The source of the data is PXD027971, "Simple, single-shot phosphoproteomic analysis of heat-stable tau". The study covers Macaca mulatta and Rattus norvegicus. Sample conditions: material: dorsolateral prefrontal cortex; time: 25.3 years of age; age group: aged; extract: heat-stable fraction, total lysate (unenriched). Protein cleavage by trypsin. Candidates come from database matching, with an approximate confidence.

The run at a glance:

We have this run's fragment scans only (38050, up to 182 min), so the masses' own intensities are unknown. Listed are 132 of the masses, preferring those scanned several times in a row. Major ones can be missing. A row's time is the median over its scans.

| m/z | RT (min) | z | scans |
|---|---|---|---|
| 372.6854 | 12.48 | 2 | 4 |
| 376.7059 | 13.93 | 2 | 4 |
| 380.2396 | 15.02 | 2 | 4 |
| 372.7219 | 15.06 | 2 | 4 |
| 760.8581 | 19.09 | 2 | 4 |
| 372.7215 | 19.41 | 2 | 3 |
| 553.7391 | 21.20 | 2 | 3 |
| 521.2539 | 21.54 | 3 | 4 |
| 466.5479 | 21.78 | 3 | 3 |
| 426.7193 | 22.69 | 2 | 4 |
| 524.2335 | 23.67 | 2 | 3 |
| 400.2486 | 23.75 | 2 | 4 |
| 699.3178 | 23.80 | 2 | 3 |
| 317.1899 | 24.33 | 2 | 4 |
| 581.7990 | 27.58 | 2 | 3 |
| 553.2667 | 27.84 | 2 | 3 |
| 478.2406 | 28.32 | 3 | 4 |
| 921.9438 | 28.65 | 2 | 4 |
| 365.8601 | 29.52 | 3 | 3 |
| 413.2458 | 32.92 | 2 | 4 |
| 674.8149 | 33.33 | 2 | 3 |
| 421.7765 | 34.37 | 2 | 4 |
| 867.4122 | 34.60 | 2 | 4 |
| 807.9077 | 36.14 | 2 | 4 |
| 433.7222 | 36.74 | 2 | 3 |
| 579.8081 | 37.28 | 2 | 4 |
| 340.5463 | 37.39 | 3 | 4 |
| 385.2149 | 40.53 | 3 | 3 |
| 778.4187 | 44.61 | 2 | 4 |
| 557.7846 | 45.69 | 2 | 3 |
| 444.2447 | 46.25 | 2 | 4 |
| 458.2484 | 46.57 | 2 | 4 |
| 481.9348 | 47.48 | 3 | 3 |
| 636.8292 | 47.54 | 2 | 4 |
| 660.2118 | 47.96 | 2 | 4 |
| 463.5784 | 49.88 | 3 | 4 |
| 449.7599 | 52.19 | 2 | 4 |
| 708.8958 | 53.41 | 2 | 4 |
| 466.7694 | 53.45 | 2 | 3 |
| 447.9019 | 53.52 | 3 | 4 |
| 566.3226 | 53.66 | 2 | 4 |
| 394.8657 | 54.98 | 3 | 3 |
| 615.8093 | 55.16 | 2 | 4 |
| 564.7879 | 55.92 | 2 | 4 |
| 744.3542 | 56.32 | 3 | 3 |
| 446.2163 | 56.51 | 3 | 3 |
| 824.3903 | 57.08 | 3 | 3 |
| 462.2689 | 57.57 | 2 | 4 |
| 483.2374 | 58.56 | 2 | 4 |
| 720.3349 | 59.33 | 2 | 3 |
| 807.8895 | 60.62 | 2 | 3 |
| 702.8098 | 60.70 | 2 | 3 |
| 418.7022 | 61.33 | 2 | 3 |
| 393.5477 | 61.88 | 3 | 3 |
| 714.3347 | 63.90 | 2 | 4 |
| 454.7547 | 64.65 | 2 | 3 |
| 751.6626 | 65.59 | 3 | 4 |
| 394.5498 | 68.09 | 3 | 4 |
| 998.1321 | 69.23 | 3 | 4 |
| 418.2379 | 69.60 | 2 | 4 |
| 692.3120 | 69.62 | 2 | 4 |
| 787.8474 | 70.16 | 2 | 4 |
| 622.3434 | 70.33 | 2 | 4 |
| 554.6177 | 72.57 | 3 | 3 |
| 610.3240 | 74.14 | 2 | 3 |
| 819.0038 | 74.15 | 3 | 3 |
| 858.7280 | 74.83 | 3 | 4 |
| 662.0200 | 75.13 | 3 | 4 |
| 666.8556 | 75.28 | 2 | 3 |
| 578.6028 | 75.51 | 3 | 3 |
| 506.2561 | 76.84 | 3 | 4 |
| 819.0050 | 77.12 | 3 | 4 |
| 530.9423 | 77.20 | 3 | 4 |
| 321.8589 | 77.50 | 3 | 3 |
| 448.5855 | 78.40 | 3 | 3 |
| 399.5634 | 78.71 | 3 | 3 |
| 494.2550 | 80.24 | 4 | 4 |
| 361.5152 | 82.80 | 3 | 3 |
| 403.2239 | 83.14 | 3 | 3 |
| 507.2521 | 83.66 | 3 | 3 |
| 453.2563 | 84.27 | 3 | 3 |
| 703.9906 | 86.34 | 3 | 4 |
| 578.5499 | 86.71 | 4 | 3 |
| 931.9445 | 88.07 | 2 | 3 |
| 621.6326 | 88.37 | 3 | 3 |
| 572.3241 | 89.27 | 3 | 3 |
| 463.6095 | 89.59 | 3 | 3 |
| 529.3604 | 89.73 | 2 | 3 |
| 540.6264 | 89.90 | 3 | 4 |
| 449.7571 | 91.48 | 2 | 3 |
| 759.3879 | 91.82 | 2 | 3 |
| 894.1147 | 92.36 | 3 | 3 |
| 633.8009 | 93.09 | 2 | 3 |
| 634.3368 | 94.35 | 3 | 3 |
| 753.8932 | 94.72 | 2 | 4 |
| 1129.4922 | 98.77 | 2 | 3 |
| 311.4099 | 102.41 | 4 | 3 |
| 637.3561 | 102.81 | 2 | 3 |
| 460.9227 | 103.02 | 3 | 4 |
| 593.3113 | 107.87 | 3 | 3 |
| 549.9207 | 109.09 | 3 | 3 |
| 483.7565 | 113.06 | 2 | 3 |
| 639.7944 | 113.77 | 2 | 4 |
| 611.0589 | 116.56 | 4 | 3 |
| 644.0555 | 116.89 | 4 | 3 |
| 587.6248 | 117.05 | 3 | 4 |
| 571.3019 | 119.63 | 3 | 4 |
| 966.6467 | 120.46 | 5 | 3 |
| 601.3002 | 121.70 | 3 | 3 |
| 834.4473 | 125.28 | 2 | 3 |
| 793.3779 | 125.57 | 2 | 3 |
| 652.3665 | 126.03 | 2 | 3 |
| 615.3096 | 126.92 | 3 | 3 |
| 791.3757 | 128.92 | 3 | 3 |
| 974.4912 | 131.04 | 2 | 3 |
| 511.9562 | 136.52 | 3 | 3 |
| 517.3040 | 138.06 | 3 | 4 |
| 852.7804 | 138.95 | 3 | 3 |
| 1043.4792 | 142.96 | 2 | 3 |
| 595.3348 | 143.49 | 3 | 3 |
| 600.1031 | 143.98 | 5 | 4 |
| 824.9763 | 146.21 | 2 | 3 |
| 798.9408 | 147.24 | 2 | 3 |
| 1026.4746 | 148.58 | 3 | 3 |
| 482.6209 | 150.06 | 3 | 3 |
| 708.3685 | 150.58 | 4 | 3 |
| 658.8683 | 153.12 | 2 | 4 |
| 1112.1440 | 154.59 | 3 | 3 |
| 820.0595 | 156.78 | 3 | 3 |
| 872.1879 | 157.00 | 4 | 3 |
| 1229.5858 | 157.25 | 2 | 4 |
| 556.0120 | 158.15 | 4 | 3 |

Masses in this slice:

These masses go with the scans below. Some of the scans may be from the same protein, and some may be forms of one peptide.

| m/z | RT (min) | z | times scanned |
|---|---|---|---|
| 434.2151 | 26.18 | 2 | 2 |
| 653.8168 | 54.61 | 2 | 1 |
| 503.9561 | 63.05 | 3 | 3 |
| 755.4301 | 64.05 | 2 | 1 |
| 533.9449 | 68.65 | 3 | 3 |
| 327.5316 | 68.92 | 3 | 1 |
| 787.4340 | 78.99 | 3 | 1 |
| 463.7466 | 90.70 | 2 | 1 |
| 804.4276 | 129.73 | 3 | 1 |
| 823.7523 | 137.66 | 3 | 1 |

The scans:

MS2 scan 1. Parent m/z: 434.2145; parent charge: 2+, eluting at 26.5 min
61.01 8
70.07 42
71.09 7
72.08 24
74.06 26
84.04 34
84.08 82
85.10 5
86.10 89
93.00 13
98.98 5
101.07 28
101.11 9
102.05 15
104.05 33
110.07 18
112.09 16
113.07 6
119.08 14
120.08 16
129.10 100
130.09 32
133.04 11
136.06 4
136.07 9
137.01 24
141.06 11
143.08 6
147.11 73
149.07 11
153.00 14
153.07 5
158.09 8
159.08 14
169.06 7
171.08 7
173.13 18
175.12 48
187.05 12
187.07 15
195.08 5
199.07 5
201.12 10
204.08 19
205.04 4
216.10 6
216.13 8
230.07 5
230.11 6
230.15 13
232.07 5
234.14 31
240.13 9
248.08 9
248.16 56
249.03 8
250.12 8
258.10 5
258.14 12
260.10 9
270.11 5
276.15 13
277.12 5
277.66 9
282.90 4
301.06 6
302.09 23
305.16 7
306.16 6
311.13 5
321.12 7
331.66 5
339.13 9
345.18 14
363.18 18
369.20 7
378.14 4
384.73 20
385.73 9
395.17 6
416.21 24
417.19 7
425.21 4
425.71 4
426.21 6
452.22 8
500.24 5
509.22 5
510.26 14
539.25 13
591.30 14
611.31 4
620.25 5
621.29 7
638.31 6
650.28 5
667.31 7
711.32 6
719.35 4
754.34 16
ID: LSQSSMSK (99%)
Source protein: Ankyrin-3 (EGK_19834, G7N2F0)
Fragment matches: y(1)-H2O (129.10); imm(L/I) (86.10); imm(K-NH3) (84.08); y(1) (147.11); imm(Q-NH3) (84.04); imm(M) (104.05); y(1)-NH3 (130.09); y(2) (234.14); imm(Q) (101.07); b(4) (416.21); a(2) (173.13); y(7) (754.34); y(5) (539.25); b(2) (201.12); imm(K) (101.11); y(4) (452.22); y(2)-H2O (216.13); y(6) (667.31); y(6)-NH3 (650.28); p-H2O 2+ 13C (425.71); p-H2O 2+ (425.21)

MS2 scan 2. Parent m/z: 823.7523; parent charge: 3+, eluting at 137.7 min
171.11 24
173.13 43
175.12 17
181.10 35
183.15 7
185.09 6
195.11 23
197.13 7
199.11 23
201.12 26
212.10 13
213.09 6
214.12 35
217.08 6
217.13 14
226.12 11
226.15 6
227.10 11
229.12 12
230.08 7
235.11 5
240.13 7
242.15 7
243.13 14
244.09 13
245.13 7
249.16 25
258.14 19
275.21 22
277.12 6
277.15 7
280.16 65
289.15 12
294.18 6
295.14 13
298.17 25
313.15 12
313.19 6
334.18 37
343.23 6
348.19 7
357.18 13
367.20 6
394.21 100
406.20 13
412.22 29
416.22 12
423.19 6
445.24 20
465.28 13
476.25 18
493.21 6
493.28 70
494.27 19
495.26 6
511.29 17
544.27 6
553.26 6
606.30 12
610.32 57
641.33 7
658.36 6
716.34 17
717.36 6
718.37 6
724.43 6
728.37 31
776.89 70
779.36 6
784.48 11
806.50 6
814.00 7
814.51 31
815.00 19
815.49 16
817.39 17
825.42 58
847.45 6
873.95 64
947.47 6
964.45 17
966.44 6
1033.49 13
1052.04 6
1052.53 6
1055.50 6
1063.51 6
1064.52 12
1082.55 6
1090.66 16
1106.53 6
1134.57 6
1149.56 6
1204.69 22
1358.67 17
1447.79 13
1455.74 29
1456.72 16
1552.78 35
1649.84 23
ID: VAYIEFPPPPPLDADQIESDKK (90%)
Source protein: Ankyrin-3 (EGK_19834, G7N2F0)
Fragment matches: y(14) 2+ (776.89); y(16) 2+ (873.95); y(15) 2+ (825.42); b(3) (334.18); y(14) (1552.78); y(13) 2+ (728.37); y(13) (1455.74); b(2) (171.11); y(15) (1649.84); y(2) (275.21); y(12) (1358.67); y(5)-NH3 2+ (295.14); int. YIE (406.20); int. DQI (357.18); y(5) (606.30); int. AYI (348.19); y(7) (847.45); int. YIEF (553.26); y(17) 2+ (947.47)

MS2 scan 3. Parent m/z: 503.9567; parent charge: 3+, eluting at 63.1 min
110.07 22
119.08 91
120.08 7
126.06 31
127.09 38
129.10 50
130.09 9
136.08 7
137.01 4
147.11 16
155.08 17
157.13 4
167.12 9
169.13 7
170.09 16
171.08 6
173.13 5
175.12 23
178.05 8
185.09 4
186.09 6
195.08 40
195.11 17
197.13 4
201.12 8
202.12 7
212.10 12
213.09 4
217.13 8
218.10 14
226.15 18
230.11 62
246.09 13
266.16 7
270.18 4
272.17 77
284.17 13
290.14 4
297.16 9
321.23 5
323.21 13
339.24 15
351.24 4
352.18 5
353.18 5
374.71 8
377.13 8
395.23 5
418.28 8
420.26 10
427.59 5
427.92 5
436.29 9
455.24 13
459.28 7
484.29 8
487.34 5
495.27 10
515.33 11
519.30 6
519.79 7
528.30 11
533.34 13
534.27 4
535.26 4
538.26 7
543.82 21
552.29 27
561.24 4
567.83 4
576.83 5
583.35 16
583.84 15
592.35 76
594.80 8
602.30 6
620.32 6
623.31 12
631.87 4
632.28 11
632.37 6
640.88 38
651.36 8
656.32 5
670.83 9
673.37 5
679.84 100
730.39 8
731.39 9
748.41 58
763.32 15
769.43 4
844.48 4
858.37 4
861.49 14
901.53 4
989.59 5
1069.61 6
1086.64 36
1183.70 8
ID: TQPPPKLPVGPNHK (99%)
Source protein: NADH dehydrogenase [ubiquinone] 1 alpha subcomplex subunit 7 (EGK_10039, A0A8J8XV89)
Fragment matches: y(11) 2+ (592.35); b(2) (230.11); y(7) (748.41); y(1)-H2O (129.10); y(12) 2+ (640.88); y(10) (1086.64); y(5) (552.29); imm(H) (110.07); y(10) 2+ (543.82); y(1) (147.11); y(11)-NH3 2+ (583.84); int. PKL (339.24); y(8) (861.49); int. PPK (323.21); y(2) (284.17); int. PPPKL (533.34); b(2)-H2O (212.10); int. PPPK (420.26); y(4) (495.27); int. PPKL (436.29); y(7)-NH3 (731.39); y(1)-NH3 (130.09); y(7) 2+ (374.71); y(11) (1183.70); y(6) (651.36); a(2) (202.12); y(2)-H2O (266.16); int. PVGPNH (602.30); y(10)-NH3 (1069.61); y(12) 3+ 13C (427.92); y(12) 3+ (427.59); b(13)-H2O 2+ (673.37); y(9) (989.59); y(11) 3+ (395.23); b(2)-NH3 (213.09); y(5)-NH3 (535.26)

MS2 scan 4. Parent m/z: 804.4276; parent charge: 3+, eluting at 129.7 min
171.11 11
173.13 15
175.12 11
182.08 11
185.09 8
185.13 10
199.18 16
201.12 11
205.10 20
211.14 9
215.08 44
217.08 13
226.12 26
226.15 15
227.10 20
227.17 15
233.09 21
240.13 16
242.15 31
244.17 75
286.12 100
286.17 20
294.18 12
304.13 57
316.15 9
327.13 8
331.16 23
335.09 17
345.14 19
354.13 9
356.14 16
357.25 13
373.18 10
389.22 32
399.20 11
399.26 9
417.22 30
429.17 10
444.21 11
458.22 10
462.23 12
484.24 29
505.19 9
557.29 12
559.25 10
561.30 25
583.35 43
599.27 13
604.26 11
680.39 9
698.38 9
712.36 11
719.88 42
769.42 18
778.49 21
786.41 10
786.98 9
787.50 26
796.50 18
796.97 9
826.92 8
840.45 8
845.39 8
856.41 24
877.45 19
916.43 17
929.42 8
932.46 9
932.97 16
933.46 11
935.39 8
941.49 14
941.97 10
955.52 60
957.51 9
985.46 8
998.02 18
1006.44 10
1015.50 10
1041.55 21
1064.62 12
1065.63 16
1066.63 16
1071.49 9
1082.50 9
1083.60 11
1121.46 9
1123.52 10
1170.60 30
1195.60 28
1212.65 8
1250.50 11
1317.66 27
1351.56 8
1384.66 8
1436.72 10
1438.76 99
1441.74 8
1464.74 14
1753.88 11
ID: MTAILQTDVPEEKPFQPELPK (90%)
Source protein: Ankyrin-3 (EGK_19834, G7N2F0)
Fragment matches: b(3)-H2O (286.12); y(12) (1438.76); y(2) (244.17); y(8) (955.52); b(3) (304.13); b(2)-H2O (215.08); y(5) (583.35); y(12) 2+ (719.88); a(4) (389.22); int. LQ (242.15); b(4) (417.22); int. PEEK (484.24); int. QP (226.12); b(8)-H2O (856.41); b(2) (233.09); a(2) (205.10); int. PE (227.10); int. TAI (286.17); y(15) 2+ (877.45); int. QTD (345.14); y(13) 2+ (769.42); y(17) 2+ (998.02); y(9)-H2O 13C (1066.63); y(16)-NH3 2+ (932.97); int. PEE (356.14); y(9)-H2O (1065.63); int. IL-CO (199.18); y(2)-H2O (226.15); int. IL (227.17); y(16) 2+ (941.49); int. TD (217.08); y(3) (357.25); int. QTDV (444.21); y(15) (1753.88); b(4)-H2O (399.20); int. PFQPEL (712.36); int. LQTD (458.22); int. PFQ (373.18); int. AI (185.13); int. LP (211.14); int. TAIL (399.26); int. TDV (316.15); y(16)-H2O 2+ (932.46); y(7)-H2O (840.45); int. QTD-H2O (327.13); y(14) 2+ (826.92); y(10) (1212.65)

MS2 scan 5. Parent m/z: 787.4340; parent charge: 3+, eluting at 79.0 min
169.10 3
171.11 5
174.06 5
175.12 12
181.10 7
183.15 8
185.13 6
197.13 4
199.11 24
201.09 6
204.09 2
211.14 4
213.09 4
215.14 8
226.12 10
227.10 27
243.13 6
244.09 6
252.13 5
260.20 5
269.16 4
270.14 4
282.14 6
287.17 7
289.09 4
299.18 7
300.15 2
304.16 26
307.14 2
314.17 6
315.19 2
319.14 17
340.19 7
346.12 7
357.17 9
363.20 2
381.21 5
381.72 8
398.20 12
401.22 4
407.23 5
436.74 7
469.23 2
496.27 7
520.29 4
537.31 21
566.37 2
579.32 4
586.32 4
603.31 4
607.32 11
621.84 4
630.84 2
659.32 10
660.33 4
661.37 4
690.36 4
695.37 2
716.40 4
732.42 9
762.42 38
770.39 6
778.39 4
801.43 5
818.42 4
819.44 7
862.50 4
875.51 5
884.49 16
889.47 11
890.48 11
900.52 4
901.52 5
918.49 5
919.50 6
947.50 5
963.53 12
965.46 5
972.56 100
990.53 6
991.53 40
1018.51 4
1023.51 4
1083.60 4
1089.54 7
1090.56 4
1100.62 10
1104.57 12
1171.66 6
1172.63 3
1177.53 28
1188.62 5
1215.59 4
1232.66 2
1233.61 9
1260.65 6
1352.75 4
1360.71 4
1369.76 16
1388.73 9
ID: AARPPPAASATPTAQPLPQPPAPR (99%)
Source protein: SR-related CTD associated factor 1 (SCAF1, A0A5F7ZZI8)
Fragment matches: y(9) (972.56); b(11) (991.53); y(7) (762.42); int. TP (199.11); y(5) (537.31); y(13) (1369.76); a(11) (963.53); int. PTAQ (398.20); y(1) (175.12); b(10) (890.48); int. QP (226.12); y(10) (1100.62); b(15) (1388.73); int. SATP (357.17); b(8) (732.42); y(7) 2+ (381.72); int. PL-CO (183.15); b(9) (819.44); b(11) 2+ (496.27); b(3) (299.18); int. TP-H2O (181.10); b(10)-H2O 2+ (436.74); y(11) (1171.66); b(14) (1260.65); int. TPT-H2O (282.14); int. ATP-H2O (252.13); int. TP-CO (171.11); b(9)-H2O (801.43); y(8) (875.51); y(10)-NH3 (1083.60); y(5) 2+ (269.16); b(7) (661.37); b(9)-H2O 2+ (401.22); y(5)-NH3 (520.29); b(14)-H2O 2+ (621.84); int. PL (211.14); b(13)-H2O 2+ (586.32); int. ATP (270.14); int. PA (169.10); b(14) 2+ (630.84); int. PPPA (363.20); int. TPT (300.15)

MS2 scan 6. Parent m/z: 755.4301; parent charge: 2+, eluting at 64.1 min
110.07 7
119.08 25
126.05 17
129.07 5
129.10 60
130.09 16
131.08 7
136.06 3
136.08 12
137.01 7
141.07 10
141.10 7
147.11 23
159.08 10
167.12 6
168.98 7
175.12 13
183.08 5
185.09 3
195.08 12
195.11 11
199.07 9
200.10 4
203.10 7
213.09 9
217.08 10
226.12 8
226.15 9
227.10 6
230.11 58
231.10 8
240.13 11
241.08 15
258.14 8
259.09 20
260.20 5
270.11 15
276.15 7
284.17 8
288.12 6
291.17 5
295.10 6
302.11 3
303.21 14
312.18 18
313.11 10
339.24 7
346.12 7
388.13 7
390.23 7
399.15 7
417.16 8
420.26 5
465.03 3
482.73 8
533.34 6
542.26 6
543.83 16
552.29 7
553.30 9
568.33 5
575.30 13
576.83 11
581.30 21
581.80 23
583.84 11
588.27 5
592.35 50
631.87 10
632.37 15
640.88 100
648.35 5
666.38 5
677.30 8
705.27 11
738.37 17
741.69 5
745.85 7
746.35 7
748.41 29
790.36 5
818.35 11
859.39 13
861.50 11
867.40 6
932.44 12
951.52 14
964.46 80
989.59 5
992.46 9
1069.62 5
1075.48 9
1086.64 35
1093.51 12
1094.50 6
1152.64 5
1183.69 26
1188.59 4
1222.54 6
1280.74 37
Same neutral mass as scan 3, in a different charge state. The peaks in common include that scan's y(5), y(7), y(9), y(10), y(10) 2+, y(11), y(11) 2+ and y(12) 2+.
ID: TQPPPKLPVGPNHK (99%)
Source protein: NADH dehydrogenase [ubiquinone] 1 alpha subcomplex subunit 7 (EGK_10039, A0A8J8XV89)
Fragment matches: y(12) 2+ (640.88); y(1)-H2O (129.10); b(2) (230.11); y(11) 2+ (592.35); y(12) (1280.74); y(10) (1086.64); y(7) (748.41); y(11) (1183.69); y(1) (147.11); y(1)-NH3 (130.09); y(10) 2+ (543.83); y(12)-NH3 2+ (632.37); y(11)-NH3 2+ (583.84); b(2)-NH3 (213.09); y(2) (284.17); y(5) (552.29); int. PKL (339.24); imm(H) (110.07); int. PPPKL (533.34); int. PPPK (420.26); y(10)-NH3 (1069.62); y(9) (989.59)

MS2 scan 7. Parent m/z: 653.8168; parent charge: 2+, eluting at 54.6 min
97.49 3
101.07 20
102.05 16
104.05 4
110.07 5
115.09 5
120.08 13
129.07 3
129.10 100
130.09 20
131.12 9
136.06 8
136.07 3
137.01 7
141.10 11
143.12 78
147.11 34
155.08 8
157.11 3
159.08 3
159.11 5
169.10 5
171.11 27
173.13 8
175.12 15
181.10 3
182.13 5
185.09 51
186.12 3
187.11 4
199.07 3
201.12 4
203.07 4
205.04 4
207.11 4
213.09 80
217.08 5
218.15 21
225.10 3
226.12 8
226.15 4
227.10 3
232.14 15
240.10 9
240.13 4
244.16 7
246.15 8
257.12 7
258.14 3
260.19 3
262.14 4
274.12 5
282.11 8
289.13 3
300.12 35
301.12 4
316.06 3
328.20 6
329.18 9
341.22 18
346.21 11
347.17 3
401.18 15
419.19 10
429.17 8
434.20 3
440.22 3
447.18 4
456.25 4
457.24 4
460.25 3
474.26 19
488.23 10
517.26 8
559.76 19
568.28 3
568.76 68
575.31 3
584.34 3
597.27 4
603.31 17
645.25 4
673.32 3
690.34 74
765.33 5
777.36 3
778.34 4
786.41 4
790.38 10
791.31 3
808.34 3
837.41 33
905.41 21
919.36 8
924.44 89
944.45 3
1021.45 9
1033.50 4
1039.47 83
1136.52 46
ID: AVPDSFSEQQAK (99%)
Source protein: Ankyrin-3 (EGK_19834, G7N2F0)
Fragment matches: y(1)-H2O (129.10); y(8) (924.44); y(9) (1039.47); int. PD (213.09); a(2) (143.12); y(6) (690.34); y(10) 2+ (568.76); int. PD-CO (185.09); y(10) (1136.52); int. PDS (300.12); y(1) (147.11); y(7) (837.41); b(2) (171.11); y(2) (218.15); imm(Q) (101.07); y(1)-NH3 (130.09); y(4) (474.26); y(10)-H2O 2+ (559.76); y(5) (603.31); imm(E) (102.05); imm(F) (120.08); y(3) (346.21); y(9)-H2O (1021.45); y(3)-NH3 (329.18); int. PDS-H2O (282.11); int. QQ (257.12); y(3)-H2O (328.20); int. SE (217.08); int. PDSF (447.18); y(4)-H2O (456.25); int. DS (203.07); y(4)-NH3 (457.24); y(2)-NH3 (201.12); int. SE-H2O (199.07); y(6)-NH3 (673.32)

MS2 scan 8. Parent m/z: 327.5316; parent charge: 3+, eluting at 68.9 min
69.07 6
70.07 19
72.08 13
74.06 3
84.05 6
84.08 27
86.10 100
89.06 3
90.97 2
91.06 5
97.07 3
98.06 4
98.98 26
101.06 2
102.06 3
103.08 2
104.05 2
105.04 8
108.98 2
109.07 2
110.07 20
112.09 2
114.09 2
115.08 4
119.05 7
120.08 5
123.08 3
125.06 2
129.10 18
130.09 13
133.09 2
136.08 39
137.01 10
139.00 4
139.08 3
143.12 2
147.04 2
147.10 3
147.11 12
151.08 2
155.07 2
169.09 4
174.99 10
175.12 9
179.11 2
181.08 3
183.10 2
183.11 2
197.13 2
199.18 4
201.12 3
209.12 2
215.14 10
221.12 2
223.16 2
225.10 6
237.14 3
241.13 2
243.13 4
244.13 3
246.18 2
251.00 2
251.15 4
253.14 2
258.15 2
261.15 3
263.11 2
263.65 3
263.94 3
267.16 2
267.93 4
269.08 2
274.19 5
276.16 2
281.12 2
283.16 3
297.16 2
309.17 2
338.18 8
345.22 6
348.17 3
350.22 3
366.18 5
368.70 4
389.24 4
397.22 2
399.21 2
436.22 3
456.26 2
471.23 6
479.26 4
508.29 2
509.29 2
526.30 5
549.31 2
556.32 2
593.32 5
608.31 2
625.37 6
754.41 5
ID: IIEVHIEK (99%)
Source protein: Ankyrin-3 (EGK_19834, G7N2F0)
Fragment matches: imm(L/I) (86.10); imm(K-NH3) (84.08); imm(H) (110.07); y(1)-H2O (129.10); y(1)-NH3 (130.09); imm(V) (72.08); y(1) (147.11); imm(E-H2O) (84.05); y(5) (625.37); y(4) (526.30); y(6) (754.41); int. EVH (366.18); y(3) (389.24); a(2) (199.18); y(6)-H2O 2+ (368.70); int. IEVH (479.26); int. EVH-H2O (348.17); imm(E) (102.06); y(1) 2+ (74.06); y(4) 2+ (263.65); int. VHI (350.22); y(2)-H2O (258.15); y(2) (276.16); y(4)-H2O (508.29)

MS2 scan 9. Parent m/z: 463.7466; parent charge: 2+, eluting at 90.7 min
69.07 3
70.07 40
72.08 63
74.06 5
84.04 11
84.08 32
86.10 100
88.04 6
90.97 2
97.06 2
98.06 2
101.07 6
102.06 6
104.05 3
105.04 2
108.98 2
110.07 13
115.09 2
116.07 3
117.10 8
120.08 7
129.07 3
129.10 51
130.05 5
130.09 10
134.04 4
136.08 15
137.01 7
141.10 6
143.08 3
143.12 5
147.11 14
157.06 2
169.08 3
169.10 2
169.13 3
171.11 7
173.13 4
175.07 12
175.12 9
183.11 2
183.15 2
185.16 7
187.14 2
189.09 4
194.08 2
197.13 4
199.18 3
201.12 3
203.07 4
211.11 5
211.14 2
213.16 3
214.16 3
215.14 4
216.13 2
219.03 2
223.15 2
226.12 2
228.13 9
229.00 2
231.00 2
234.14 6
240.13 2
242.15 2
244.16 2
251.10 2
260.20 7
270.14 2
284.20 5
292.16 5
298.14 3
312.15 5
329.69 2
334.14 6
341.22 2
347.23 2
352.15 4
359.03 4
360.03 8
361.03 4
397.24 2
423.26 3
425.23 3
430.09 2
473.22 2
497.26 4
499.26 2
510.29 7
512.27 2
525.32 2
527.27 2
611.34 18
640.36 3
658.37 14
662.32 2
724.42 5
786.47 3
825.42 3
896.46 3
ID: DSITSYLK (99%)
Source protein: Ankyrin-3 (EGK_19834, G7N2F0)
Fragment matches: imm(L/I) (86.10); y(1)-H2O (129.10); imm(K-NH3) (84.08); y(5) (611.34); imm(Y) (136.08); y(1) (147.11); a(2) (175.07); y(1)-NH3 (130.09); y(2) (260.20); y(4) (510.29); a(1) (88.04); int. TSY-H2O (334.14); imm(T) (74.06); y(6) (724.42); int. TSY (352.15); b(2) (203.07); y(3) (423.26); b(3)-H2O (298.14)
Probable second peptide in the scan: VQIVYKPVDLSK (3+, m/z 463.61): b(2) (228.13); y(2) (234.14); b(3) (341.22); y(3) (347.23); y(6) (658.37); y(7) (786.47)

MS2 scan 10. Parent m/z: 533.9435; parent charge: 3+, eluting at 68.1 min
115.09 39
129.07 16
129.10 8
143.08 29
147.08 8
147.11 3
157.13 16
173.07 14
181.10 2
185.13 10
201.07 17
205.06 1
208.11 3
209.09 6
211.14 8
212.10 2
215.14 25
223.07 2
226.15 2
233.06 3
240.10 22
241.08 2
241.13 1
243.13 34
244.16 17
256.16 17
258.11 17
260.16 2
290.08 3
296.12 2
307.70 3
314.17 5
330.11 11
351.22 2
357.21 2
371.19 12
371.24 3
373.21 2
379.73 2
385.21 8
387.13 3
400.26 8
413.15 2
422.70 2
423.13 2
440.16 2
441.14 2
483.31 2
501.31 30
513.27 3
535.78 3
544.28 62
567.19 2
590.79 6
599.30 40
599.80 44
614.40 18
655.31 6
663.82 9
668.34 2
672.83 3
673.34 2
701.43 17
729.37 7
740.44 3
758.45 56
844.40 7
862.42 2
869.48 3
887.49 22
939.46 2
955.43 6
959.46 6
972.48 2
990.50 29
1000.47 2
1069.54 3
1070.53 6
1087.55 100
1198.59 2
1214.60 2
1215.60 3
ID: AAVQ[Deamidated]AAEVKVDGSEPK (30%)
Source protein: Lysine--tRNA ligase (KARS1, A0A5F8AFE5), if the peptide is right
Fragment matches: y(10) (1087.55); y(10) 2+ (544.28); a(2) (115.09); b(2) (143.08); y(2) (244.16); b(4) (371.19); y(1)-H2O (129.10); y(14) 2+ (729.37); y(10)-NH3 (1070.53); y(10)-NH3 2+ (535.78); b(9) (869.48); y(10)-H2O (1069.54); b(6) (513.27); y(1) (147.11); y(2)-H2O (226.15); int. EVK (357.21); y(3) (373.21)

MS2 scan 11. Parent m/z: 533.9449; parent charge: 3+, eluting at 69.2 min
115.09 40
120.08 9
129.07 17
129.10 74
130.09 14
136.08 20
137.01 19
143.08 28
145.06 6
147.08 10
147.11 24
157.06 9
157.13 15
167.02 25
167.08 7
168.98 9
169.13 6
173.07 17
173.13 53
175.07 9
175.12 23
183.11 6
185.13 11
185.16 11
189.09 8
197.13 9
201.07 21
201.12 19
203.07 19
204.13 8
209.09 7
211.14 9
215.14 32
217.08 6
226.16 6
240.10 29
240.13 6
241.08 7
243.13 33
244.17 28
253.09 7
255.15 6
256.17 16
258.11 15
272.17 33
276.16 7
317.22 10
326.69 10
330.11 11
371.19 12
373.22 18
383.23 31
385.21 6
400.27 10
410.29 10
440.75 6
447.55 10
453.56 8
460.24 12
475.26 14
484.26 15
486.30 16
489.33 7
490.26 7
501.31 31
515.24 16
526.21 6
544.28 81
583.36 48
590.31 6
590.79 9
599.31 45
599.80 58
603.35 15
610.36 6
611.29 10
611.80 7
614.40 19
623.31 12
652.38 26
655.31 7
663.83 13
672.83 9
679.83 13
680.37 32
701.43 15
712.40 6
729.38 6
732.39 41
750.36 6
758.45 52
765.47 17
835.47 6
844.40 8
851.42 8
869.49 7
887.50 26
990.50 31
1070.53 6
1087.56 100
ID: AAVQ[Deamidated]AAEVKVDGSEPK (90%)
Source protein: Lysine--tRNA ligase (KARS1, A0A5F8AFE5)
Fragment matches: y(10) (1087.56); y(10) 2+ (544.28); y(1)-H2O (129.10); a(2) (115.09); b(2) (143.08); y(2) (244.17); y(1) (147.11); y(1)-NH3 (130.09); y(13) 2+ (679.83); y(4) (460.24); b(4) (371.19); b(9) (869.49); y(10)-NH3 (1070.53); y(2)-H2O (226.16); y(14) 2+ (729.38)

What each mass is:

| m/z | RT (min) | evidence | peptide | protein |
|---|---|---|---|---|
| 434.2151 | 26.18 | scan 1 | LSQSSMSK | Ankyrin-3 (G7N2F0) |
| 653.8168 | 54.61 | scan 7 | AVPDSFSEQQAK | Ankyrin-3 (G7N2F0) |
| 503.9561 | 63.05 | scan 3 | TQPPPKLPVGPNHK | NADH dehydrogenase [ubiquinone] 1 alpha subcomplex subunit 7 (A0A8J8XV89) |
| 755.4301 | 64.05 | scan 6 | TQPPPKLPVGPNHK | NADH dehydrogenase [ubiquinone] 1 alpha subcomplex subunit 7 (A0A8J8XV89) |
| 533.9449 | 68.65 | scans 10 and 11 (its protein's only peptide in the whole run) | AAVQ[Deamidated]AAEVKVDGSEPK | KARS1 (rests on one peptide) |
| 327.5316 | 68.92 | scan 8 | IIEVHIEK | Ankyrin-3 (G7N2F0) |
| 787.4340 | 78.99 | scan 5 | AARPPPAASATPTAQPLPQPPAPR | SCAF1 |
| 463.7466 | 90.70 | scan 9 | DSITSYLK | Ankyrin-3 (G7N2F0) |
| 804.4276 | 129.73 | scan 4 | MTAILQTDVPEEKPFQPELPK | Ankyrin-3 (G7N2F0) |
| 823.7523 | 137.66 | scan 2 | VAYIEFPPPPPLDADQIESDKK | Ankyrin-3 (G7N2F0) |

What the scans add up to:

- Scans 1, 2, 4, 7, 8 and 9: 6 peptides of Ankyrin-3 (EGK_19834, G7N2F0). These scans cover residues 1915-1935, 2329-2336, 2820-2831, 2994-3001, 3249-3270 and 4234-4241 of its 4376 residues.